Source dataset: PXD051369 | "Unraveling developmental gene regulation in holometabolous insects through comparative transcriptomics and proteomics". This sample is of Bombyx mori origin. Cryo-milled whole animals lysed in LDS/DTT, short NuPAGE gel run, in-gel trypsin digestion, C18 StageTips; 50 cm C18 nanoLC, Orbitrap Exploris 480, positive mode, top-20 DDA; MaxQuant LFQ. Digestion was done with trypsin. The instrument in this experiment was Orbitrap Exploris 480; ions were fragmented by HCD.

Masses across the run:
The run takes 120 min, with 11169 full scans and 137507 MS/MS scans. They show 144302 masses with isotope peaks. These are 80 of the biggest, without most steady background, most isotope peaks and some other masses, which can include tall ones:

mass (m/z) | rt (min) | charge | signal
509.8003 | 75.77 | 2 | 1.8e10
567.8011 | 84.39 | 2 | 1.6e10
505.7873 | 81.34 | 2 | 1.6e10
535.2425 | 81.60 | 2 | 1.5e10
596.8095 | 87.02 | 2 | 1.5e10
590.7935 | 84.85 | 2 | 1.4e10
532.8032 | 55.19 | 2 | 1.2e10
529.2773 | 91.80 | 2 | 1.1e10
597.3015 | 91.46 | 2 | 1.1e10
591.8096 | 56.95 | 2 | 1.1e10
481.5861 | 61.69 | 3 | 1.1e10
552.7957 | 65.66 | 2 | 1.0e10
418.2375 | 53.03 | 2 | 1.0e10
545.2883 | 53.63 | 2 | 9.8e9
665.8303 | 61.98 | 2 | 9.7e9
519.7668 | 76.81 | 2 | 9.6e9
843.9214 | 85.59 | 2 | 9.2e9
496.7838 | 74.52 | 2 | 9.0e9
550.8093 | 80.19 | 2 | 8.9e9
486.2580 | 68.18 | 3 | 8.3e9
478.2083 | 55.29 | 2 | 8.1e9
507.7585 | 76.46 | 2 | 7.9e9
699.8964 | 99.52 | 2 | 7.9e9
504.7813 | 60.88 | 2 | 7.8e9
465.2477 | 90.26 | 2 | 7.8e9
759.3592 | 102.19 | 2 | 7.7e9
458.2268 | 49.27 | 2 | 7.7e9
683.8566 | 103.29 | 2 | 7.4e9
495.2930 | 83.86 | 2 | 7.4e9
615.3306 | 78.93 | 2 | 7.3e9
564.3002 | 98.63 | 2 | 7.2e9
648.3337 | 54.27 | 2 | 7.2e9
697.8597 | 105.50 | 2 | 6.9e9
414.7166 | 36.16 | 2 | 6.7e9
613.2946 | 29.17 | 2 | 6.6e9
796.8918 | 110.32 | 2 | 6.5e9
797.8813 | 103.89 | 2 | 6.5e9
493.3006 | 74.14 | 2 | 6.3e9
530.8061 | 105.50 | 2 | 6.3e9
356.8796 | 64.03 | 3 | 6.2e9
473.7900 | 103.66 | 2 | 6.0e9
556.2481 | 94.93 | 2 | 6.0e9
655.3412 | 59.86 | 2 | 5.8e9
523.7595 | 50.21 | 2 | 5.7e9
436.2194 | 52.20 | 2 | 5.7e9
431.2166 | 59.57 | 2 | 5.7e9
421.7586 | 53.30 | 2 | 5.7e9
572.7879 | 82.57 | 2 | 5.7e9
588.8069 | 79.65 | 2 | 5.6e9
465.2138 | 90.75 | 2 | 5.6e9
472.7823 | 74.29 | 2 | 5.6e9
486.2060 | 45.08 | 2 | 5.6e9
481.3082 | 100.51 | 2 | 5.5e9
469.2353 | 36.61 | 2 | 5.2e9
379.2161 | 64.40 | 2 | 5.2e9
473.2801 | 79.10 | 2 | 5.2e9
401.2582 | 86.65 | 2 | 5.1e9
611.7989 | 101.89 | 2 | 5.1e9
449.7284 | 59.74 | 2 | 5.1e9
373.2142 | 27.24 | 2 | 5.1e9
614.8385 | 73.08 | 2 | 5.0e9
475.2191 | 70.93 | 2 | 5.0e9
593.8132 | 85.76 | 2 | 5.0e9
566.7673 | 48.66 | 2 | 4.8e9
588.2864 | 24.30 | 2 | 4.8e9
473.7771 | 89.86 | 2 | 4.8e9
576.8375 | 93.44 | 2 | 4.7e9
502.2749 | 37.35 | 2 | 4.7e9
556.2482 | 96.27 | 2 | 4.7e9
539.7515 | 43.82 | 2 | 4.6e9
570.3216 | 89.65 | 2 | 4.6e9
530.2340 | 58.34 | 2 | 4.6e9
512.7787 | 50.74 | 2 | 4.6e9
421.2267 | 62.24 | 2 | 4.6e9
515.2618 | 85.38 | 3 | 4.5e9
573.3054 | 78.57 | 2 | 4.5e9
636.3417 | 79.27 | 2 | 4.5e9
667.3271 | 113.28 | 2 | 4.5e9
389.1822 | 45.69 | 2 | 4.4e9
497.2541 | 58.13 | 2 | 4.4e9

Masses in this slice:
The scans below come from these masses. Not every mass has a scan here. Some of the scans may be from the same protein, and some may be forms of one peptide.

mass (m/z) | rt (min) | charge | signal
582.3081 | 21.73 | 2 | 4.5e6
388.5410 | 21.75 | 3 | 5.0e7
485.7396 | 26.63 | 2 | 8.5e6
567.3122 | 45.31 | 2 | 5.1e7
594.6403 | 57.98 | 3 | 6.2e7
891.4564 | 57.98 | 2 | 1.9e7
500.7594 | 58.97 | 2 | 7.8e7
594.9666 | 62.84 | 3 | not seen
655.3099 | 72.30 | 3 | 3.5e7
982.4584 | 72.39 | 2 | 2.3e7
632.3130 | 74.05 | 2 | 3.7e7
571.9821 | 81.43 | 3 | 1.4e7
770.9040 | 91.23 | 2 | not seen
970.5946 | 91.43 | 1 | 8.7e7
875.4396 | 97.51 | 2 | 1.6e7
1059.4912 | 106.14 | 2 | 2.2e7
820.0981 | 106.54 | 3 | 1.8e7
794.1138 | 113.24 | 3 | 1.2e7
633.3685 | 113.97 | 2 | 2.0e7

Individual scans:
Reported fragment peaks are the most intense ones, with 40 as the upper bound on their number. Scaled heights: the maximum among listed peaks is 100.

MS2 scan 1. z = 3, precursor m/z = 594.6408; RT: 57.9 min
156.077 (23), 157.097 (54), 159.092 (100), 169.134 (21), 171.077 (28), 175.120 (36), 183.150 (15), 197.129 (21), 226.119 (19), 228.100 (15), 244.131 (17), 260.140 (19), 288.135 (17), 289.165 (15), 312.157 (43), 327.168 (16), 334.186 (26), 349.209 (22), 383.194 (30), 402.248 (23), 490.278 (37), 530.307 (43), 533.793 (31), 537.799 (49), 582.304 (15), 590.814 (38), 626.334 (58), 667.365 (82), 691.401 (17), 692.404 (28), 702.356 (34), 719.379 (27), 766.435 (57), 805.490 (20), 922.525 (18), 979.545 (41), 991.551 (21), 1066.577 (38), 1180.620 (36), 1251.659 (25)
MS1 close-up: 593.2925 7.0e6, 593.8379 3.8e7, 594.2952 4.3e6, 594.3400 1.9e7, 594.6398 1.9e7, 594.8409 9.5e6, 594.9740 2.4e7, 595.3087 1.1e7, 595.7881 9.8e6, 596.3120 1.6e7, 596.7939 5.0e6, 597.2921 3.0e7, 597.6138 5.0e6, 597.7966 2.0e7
Call: VGSTWANSGGVVHQLNR 99%
Fragment ions: 157.10 = b2 | 159.09 = Imm-W | 175.12 = y1 | 226.12 = b3-H2O | 244.13 = b3 | 260.14 = internal-TW-CO | 288.14 = internal-TW | 289.17 = y2 | 327.17 = b4-H2O | 334.19 = y5²⁺ | 402.25 = y3 | 490.28 = y9²⁺ | 530.31 = y4 | 533.79 = y10²⁺ | 582.30 = y11-NH3²⁺ | 590.81 = y11²⁺ | 626.33 = y12²⁺ | 667.37 = y5 | 719.38 = y13²⁺ | 766.44 = y6 | 922.53 = y8 | 979.55 = y9 | 1066.58 = y10 | 1180.62 = y11 | 1251.66 = y12

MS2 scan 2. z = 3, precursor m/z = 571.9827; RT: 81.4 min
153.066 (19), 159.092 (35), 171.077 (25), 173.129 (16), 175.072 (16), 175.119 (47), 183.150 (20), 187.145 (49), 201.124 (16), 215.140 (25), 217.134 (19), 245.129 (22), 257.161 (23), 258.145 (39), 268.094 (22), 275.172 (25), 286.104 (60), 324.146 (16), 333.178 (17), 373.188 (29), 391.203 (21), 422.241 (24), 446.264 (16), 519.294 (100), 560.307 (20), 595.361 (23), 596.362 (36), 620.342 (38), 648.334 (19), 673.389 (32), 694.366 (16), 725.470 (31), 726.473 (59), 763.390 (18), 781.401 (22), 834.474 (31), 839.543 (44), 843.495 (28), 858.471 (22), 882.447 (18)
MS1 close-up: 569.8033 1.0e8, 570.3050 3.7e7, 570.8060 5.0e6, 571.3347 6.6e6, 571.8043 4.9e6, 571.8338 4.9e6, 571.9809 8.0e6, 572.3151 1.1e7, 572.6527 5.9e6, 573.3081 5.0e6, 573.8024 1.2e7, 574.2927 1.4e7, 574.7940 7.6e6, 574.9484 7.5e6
Call: KIHWDTVTLTPFQK 90%
Fragment ions: 159.09 = Imm-W | 257.16 = y2-H2O | 258.15 = y2-NH3 | 275.17 = y2 | 373.19 = internal-PFQ | 391.20 = b6²⁺ | 422.24 = y3 | 519.29 = y4 | 620.34 = y5 | 763.39 = b6-H2O | 781.40 = b6 | 834.47 = y7

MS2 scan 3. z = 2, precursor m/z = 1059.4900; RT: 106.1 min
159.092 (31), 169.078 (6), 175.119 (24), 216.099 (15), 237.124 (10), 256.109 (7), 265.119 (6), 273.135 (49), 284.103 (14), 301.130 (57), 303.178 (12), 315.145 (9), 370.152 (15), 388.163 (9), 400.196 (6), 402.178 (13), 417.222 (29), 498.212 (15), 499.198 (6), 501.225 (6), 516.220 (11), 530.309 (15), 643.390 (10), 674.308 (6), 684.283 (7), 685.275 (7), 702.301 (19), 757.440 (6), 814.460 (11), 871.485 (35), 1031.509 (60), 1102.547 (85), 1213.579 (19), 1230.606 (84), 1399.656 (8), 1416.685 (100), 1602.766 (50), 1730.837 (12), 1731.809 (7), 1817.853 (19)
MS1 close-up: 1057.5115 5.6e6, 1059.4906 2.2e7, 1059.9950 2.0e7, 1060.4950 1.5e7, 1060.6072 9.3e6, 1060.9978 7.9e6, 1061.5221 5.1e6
Call: NWSQWWQAC[Carbamidomethyl]GGNLLNQR 99%
Fragment ions: 159.09 = Imm-W | 175.12 = y1 | 216.10 = internal-SQ | 273.14 = a2 | 284.10 = b2-NH3 | 301.13 = b2 | 303.18 = y2 | 315.15 = internal-QW | 370.15 = b3-H2O | 388.16 = b3 | 400.20 = y3-NH3 | 402.18 = internal-WSQ | 417.22 = y3 | 498.21 = b4-H2O | 499.20 = b4-NH3 | 501.23 = internal-QWW | 516.22 = b4 | 530.31 = y4 | 643.39 = y5 | 674.31 = a5 | 685.28 = b5-NH3 | 702.30 = b5 | 757.44 = y6 | 814.46 = y7 | 871.49 = y8 | 1031.51 = y9 | 1102.55 = y10 | 1213.58 = y11-NH3 | 1230.61 = y11 | 1399.66 = y12-NH3 | 1416.69 = y12 | 1602.77 = y13 | 1730.84 = y14 | 1817.85 = y15

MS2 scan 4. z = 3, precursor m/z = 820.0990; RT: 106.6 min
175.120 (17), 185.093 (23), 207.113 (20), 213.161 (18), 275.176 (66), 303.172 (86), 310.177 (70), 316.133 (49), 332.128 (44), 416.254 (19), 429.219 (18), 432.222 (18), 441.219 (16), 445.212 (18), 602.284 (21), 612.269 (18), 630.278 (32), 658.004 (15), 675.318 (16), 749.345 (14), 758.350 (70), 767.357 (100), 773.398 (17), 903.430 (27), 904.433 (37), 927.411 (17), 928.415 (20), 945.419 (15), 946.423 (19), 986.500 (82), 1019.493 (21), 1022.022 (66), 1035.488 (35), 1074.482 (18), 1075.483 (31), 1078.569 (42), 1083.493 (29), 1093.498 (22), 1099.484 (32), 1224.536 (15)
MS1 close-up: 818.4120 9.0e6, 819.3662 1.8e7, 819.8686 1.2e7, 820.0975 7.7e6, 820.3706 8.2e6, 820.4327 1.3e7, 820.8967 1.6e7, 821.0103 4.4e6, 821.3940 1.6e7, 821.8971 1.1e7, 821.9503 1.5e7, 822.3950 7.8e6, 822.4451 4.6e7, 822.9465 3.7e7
Call: unassigned

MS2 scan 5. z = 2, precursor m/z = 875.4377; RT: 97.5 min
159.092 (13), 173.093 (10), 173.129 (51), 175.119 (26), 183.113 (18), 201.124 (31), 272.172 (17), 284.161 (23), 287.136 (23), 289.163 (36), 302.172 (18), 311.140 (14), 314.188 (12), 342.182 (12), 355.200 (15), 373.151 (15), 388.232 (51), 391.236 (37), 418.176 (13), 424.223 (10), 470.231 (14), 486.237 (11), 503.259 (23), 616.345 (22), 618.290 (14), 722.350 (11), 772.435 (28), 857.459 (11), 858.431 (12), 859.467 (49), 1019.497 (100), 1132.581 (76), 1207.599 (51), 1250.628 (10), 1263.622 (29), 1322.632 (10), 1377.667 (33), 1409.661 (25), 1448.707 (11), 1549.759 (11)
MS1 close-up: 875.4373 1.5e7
Call: SITANMLC[Carbamidomethyl]SGVLDVGGR 99%
Fragment ions: 173.09 = internal-TA | 173.13 = a2 | 175.12 = y1 | 183.11 = b2-H2O | 201.12 = b2 | 284.16 = b3-H2O | 287.14 = internal-TAN | 289.16 = y3 | 302.17 = b3 | 355.20 = b4-H2O | 388.23 = y4 | 418.18 = internal-TANM | 470.23 = b5-NH3 | 486.24 = y5-NH3 | 503.26 = y5 | 616.35 = y6 | 618.29 = b6 | 772.44 = y8 | 859.47 = y9 | 1019.50 = y10 | 1132.58 = y11 | 1263.62 = y12 | 1377.67 = y13 | 1448.71 = y14 | 1549.76 = y15

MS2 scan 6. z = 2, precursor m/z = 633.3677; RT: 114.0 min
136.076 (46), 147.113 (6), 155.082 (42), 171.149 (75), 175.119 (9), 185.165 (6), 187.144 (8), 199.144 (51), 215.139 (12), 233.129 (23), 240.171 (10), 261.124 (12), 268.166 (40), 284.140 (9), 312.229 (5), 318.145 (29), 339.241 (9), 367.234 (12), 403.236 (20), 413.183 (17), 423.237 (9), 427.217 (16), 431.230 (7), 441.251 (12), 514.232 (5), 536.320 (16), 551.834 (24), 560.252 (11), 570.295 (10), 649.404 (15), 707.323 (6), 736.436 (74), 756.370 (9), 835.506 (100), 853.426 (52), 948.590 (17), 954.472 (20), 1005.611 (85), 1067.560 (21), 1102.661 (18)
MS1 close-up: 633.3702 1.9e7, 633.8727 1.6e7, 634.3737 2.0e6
Call: YPGIVSLLFTR 99%
Fragment ions: 136.08 = Imm-Y | 155.08 = internal-PG | 175.12 = y1 | 233.13 = a2 | 261.12 = b2 | 268.17 = internal-PGI | 318.15 = b3 | 367.23 = internal-PGIV | 403.24 = a4 | 423.24 = y3 | 431.23 = b4 | 536.32 = y4 | 551.83 = y10²⁺ | 649.40 = y5 | 736.44 = y6 | 835.51 = y7 | 948.59 = y8 | 1005.61 = y9 | 1102.66 = y10

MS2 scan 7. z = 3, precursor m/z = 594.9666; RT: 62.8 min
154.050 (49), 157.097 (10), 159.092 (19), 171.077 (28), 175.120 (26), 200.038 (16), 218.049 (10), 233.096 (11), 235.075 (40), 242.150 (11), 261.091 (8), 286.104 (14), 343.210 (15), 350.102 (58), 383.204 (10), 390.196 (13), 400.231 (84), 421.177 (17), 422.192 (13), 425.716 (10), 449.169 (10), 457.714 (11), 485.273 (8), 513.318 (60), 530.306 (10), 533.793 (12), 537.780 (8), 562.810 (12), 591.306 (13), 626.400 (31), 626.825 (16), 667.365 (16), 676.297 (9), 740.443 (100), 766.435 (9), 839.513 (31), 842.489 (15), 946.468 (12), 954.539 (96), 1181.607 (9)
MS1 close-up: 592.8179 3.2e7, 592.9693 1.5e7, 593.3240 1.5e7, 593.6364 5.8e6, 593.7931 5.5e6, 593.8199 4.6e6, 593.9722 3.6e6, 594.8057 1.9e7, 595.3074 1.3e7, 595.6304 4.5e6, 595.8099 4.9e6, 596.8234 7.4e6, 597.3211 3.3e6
Relative to scan 1, this peptide measures about 0.98 Da heavier. Recurring here: that scan's b2, y1, y4, y5, y6 and y10²⁺. Moved by the same mass, divided by the ion's charge: that scan's y11 to 1181.61, y11²⁺ to 591.31, y12²⁺ to 626.83.
Call: VGSTWAN[Deamidated]SGGVVHQLNR 90%
Fragment ions: 157.10 = b2 | 159.09 = Imm-W | 175.12 = y1 | 530.31 = y4 | 533.79 = y10²⁺ | 591.31 = y11²⁺ | 626.83 = y12²⁺ | 667.37 = y5 | 766.44 = y6 | 1181.61 = y11

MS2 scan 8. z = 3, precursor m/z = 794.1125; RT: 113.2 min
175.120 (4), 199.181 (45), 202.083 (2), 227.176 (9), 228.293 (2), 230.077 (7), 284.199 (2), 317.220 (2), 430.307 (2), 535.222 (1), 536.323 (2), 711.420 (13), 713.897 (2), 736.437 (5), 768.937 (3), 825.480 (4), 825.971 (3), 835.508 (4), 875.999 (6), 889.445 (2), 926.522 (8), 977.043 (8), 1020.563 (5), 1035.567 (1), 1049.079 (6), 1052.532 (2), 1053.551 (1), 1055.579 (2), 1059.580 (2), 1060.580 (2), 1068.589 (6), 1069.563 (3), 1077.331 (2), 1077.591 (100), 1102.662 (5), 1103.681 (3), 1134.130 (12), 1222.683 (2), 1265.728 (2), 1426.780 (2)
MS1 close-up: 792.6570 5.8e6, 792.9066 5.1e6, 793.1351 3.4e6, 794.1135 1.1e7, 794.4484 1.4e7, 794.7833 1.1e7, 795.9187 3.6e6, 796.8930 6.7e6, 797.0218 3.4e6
Against scan 6, this peptide measures about 1114.59 Da heavier. Shared peaks include that scan's y1, y4, y6, y7 and y10.
Call: IIGGSTTTIDRYPGIVSLLFTR 99%
Fragment ions: 175.12 = y1 | 199.18 = a2 | 202.08 = internal-GGS | 227.18 = b2 | 284.20 = b3 | 536.32 = y4 | 711.42 = y12²⁺ | 736.44 = y6 | 768.94 = y13²⁺ | 825.48 = y14²⁺ | 835.51 = y7 | 876.00 = y15²⁺ | 926.52 = y16²⁺ | 977.04 = y17²⁺ | 1020.56 = y18²⁺ | 1049.08 = y19²⁺ | 1068.59 = y20-H2O²⁺ | 1077.59 = y20²⁺ | 1102.66 = y10 | 1134.13 = y21²⁺ | 1265.73 = y11

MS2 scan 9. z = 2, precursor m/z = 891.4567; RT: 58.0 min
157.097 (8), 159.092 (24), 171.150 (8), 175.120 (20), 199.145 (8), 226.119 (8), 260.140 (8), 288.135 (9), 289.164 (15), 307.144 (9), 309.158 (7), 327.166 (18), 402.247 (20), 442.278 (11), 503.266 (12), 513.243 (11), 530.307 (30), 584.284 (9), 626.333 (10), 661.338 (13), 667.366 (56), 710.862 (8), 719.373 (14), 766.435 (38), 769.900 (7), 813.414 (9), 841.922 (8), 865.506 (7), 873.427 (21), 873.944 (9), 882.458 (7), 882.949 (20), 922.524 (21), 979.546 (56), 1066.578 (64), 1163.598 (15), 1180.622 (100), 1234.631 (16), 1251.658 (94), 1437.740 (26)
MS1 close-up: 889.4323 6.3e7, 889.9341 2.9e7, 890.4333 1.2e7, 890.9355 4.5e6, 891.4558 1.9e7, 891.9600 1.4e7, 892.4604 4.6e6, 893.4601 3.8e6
The same neutral mass as scan 1, at another charge and at about the same time. Recurring here: that scan's y6, y8, y9, y10, y11, y12, y12²⁺ and y13²⁺.
Call: VGSTWANSGGVVHQLNR 99%
Fragment ions: 157.10 = b2 | 159.09 = Imm-W | 171.15 = internal-VV-CO | 175.12 = y1 | 199.15 = internal-VV | 226.12 = b3-H2O | 260.14 = internal-TW-CO | 288.14 = internal-TW | 289.16 = y2 | 327.17 = b4-H2O | 402.25 = y3 | 513.24 = b5-H2O | 530.31 = y4 | 584.28 = b6-H2O | 626.33 = y12²⁺ | 667.37 = y5 | 710.86 = y13-NH3²⁺ | 719.37 = y13²⁺ | 766.44 = y6 | 769.90 = y14²⁺ | 813.41 = y15²⁺ | 841.92 = y16²⁺ | 865.51 = y7 | 882.46 = precursor-H2O²⁺ | 882.95 = precursor-NH3²⁺ | 922.52 = y8 | 979.55 = y9 | 1066.58 = y10 | 1163.60 = y11-NH3 | 1180.62 = y11 | 1234.63 = y12-NH3 | 1251.66 = y12 | 1437.74 = y13

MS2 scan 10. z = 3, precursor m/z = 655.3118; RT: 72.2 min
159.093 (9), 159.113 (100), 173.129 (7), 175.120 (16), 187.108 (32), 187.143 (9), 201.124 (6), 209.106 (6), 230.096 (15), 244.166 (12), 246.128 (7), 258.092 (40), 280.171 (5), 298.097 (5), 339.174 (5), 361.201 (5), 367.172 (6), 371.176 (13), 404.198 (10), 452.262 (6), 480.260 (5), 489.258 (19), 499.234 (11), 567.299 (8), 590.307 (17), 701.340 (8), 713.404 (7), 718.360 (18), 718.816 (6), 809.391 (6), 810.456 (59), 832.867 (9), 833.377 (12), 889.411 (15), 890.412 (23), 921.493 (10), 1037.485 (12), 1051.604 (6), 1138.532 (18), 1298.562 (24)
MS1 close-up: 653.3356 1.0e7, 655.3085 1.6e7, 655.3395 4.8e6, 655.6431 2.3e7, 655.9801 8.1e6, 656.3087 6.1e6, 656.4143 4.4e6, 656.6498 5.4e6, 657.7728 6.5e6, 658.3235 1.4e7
Call: SVLSAAHC[Carbamidomethyl]TFGDQTGAWR 99%
Fragment ions: 159.09 = Imm-W | 159.11 = a2 | 173.13 = internal-LS-CO | 175.12 = y1 | 187.11 = b2 | 201.12 = internal-LS | 209.11 = internal-AH | 298.10 = internal-HC[Carbamidomethyl] | 361.20 = y2 | 367.17 = internal-SAAH | 489.26 = y4 | 590.31 = y5 | 701.34 = y6-NH3 | 718.36 = y6 | 832.87 = y15²⁺ | 889.41 = y16²⁺ | 890.41 = y8 | 1037.49 = y9 | 1138.53 = y10 | 1298.56 = y11

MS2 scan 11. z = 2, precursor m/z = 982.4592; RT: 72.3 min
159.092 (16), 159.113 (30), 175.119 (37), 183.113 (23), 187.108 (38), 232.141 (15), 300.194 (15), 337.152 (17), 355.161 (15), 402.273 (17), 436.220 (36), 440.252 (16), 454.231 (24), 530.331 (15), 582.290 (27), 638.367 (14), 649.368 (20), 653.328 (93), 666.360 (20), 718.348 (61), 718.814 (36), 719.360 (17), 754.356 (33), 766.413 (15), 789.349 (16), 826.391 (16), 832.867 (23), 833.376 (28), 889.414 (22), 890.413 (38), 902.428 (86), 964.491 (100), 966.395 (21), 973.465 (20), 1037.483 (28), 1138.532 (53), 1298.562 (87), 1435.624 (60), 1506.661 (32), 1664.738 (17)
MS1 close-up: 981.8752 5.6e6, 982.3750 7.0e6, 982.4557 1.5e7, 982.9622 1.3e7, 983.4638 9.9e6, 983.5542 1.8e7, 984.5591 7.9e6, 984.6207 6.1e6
The same neutral mass as scan 10, at another charge and at about the same time. The peaks in common include scan 10's b2, y1, y8, y9, y10, y11, y15²⁺ and y16²⁺.
Call: SVLSAAHC[Carbamidomethyl]TFGDQTGAWR 99%
Fragment ions: 159.09 = Imm-W | 159.11 = a2 | 175.12 = y1 | 187.11 = b2 | 300.19 = b3 | 440.25 = b5-H2O | 638.37 = a7 | 666.36 = b7 | 789.35 = y14²⁺ | 826.39 = b8 | 832.87 = y15²⁺ | 889.41 = y16²⁺ | 890.41 = y8 | 973.47 = precursor-H2O²⁺ | 1037.48 = y9 | 1138.53 = y10 | 1298.56 = y11 | 1435.62 = y12 | 1506.66 = y13 | 1664.74 = y15

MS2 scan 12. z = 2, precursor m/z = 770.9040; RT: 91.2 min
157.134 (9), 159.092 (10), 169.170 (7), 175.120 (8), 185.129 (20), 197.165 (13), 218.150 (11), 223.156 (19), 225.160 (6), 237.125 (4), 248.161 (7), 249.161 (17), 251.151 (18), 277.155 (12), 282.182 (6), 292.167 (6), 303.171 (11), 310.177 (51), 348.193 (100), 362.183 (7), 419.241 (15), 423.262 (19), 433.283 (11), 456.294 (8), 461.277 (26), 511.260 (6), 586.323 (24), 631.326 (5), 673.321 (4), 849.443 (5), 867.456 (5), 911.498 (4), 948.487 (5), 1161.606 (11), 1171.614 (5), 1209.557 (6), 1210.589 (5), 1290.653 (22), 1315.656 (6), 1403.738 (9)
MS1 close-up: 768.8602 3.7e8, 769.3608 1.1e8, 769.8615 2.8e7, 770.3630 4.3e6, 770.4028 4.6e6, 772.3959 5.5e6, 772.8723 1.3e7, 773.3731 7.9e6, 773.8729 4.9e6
Call: HLEGGVVFMDAIPR 99%
Fragment ions: 175.12 = y1 | 223.16 = a2 | 251.15 = b2 | 282.18 = internal-AIP | 362.18 = b3-H2O | 456.29 = y4 | 1161.61 = y11 | 1290.65 = y12 | 1403.74 = y13

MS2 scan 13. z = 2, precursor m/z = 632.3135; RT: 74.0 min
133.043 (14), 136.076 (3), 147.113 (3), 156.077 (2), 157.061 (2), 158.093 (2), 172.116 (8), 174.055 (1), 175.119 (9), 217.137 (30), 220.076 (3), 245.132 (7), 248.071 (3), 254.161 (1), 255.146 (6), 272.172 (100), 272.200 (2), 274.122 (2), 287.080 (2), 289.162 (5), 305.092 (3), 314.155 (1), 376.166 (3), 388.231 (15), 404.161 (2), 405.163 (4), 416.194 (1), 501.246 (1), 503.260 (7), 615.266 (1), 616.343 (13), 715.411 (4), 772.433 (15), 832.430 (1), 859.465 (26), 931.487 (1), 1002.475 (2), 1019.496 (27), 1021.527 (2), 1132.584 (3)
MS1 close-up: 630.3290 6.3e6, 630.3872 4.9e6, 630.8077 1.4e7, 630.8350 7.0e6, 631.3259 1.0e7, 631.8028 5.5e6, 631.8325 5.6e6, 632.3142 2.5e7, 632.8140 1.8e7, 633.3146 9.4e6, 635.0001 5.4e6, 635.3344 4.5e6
Relative to scan 5, this peptide measures about 486.25 Da lighter. Recurring here: scan 5's y3, y4, y5, y6, y8, y9, y10 and y11.
Call: MLC[Carbamidomethyl]SGVLDVGGR 99%
Fragment ions: 133.04 = Imm-C(cam) | 158.09 = y1-NH3 | 175.12 = y1 | 217.14 = a2 | 220.08 = internal-C[Carbamidomethyl]S-CO | 245.13 = b2 | 248.07 = internal-C[Carbamidomethyl]S | 274.12 = internal-LC[Carbamidomethyl] | 287.08 = internal-C[Carbamidomethyl]SG-H2O | 289.16 = y3 | 305.09 = internal-C[Carbamidomethyl]SG | 388.23 = y4 | 404.16 = internal-C[Carbamidomethyl]SGV | 405.16 = b3 | 501.25 = y10-H2O²⁺ | 503.26 = y5 | 616.34 = y6 | 715.41 = y7 | 772.43 = y8 | 859.47 = y9 | 1002.48 = y10-NH3 | 1019.50 = y10 | 1132.58 = y11

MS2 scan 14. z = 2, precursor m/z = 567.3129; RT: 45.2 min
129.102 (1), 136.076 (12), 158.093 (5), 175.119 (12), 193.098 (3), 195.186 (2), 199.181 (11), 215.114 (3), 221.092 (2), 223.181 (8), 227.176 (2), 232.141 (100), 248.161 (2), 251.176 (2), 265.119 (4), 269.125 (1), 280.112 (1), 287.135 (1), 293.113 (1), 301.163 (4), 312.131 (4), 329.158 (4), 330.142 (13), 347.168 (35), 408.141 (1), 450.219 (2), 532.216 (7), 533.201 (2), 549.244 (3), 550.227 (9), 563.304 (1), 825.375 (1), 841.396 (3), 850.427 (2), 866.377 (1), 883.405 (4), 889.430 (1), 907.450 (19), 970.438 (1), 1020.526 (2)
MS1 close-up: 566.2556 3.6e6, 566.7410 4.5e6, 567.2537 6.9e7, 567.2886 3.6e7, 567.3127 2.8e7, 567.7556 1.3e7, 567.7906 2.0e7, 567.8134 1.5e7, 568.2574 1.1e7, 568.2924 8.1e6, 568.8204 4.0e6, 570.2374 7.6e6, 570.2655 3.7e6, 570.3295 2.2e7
Call: IIGGSTTTIDR 90%
Fragment ions: 158.09 = y1-NH3 | 175.12 = y1 | 199.18 = a2 | 227.18 = b2 | 850.43 = y8 | 889.43 = y9-H2O | 907.45 = y9 | 1020.53 = y10
Another precursor seems to contribute: YEDYISDTK/2 at m/z 567.25, with 248.16 = y2 | 293.11 = b2 | 408.14 = b3 | 450.22 = y4 | 563.30 = y5 | 841.40 = y7 | 970.44 = y8

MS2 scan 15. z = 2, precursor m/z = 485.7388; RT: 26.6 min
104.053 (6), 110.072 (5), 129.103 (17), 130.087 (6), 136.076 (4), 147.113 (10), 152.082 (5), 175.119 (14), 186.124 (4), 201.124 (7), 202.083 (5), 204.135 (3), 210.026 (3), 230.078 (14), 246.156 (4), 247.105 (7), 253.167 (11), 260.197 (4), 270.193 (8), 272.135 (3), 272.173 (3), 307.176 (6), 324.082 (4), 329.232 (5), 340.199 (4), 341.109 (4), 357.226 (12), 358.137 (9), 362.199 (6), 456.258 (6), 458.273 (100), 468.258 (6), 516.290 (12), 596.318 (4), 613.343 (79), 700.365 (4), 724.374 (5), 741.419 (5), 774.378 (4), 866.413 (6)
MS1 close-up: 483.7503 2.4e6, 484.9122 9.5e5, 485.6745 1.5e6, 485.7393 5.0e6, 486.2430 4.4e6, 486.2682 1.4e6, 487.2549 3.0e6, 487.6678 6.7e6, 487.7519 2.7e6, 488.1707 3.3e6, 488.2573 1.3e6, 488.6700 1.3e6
Call: NDQPGGNLR 98%
Fragment ions: 175.12 = y1 | 202.08 = a2 | 230.08 = b2 | 270.19 = y2-H2O | 307.18 = y6²⁺ | 341.11 = b3-NH3 | 358.14 = b3 | 516.29 = y5 | 596.32 = y6-NH3 | 613.34 = y6 | 724.37 = y7-NH3

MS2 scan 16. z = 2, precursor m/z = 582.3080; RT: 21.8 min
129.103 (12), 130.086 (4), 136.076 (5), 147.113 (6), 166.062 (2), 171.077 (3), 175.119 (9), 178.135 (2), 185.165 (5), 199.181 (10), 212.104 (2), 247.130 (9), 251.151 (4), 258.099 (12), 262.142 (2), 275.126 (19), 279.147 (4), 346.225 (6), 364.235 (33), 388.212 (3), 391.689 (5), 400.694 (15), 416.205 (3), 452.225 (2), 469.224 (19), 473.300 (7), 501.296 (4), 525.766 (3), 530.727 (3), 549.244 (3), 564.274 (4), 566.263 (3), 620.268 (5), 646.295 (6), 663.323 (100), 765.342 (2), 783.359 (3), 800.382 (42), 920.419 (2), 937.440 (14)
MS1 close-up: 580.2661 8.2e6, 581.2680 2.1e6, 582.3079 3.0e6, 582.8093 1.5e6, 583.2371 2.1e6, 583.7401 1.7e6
Call: IIHHPNYNR 99%
Fragment ions: 136.08 = Imm-Y | 175.12 = y1 | 199.18 = a2 | 212.10 = internal-PN | 251.15 = b4²⁺ | 275.13 = y4-NH3²⁺ | 346.23 = b3-H2O | 364.24 = b3 | 388.21 = internal-IHH | 400.69 = y6²⁺ | 452.23 = y3 | 469.22 = y7²⁺ | 473.30 = a4 | 501.30 = b4 | 525.77 = y8²⁺ | 549.24 = y4-NH3 | 646.30 = y5-NH3 | 663.32 = y5 | 783.36 = y6-NH3 | 800.38 = y6 | 920.42 = y7-NH3 | 937.44 = y7

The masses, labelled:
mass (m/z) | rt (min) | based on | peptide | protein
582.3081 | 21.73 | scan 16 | IIHHPNYNR | Trypsin alkaline A-like protein (A0A1L6UW50)
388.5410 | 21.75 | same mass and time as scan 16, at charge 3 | IIHHPNYNR | Trypsin alkaline A-like protein (A0A1L6UW50)
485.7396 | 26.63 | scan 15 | NDQPGGNLR | RNA helicase (A0A8R2HLW7)
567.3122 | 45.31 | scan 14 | IIGGSTTTIDR | Trypsin alkaline A-like protein (A0A1L6UW50)
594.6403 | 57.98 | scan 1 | VGSTWANSGGVVHQLNR | Trypsin alkaline A-like protein (A0A1L6UW50)
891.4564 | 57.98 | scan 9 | VGSTWANSGGVVHQLNR | Trypsin alkaline A-like protein (A0A1L6UW50)
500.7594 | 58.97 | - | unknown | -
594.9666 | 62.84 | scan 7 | VGSTWAN[Deamidated]SGGVVHQLNR | Trypsin alkaline A-like protein (A0A1L6UW50)
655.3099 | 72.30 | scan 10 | SVLSAAHC[Carbamidomethyl]TFGDQTGAWR | Trypsin alkaline A-like protein (A0A1L6UW50)
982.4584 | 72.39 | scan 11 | SVLSAAHC[Carbamidomethyl]TFGDQTGAWR | Trypsin alkaline A-like protein (A0A1L6UW50)
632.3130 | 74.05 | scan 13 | MLC[Carbamidomethyl]SGVLDVGGR | Trypsin alkaline A-like protein (A0A1L6UW50)
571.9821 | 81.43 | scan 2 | KIHWDTVTLTPFQK | RNA helicase (A0A8R2HLW7)
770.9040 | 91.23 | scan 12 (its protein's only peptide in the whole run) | HLEGGVVFMDAIPR | Luciferin 4-monooxygenase (A0A8R2ANK7) (rests on one peptide)
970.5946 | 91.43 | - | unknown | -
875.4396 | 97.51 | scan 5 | SITANMLC[Carbamidomethyl]SGVLDVGGR | Trypsin alkaline A-like protein (A0A1L6UW50)
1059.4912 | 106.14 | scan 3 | NWSQWWQAC[Carbamidomethyl]GGNLLNQR | Trypsin alkaline A-like protein (A0A1L6UW50)
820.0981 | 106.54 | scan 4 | unknown | -
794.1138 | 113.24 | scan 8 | IIGGSTTTIDRYPGIVSLLFTR | Trypsin alkaline A-like protein (A0A1L6UW50)
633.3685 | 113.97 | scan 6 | YPGIVSLLFTR | Trypsin alkaline A-like protein (A0A1L6UW50)

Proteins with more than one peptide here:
- Scans 1, 3, 5, 6, 7, 8, 9, 10, 11, 13, 14 and 16: 9 peptides of Trypsin alkaline A-like protein (A0A1L6UW50). These scans cover residues 22-78, 81-106 and 187-203 of its 267 residues.
- Scans 2 and 15: 2 peptides of RNA helicase (A0A8R2HLW7). These scans cover residues 79-101 of its 641 residues.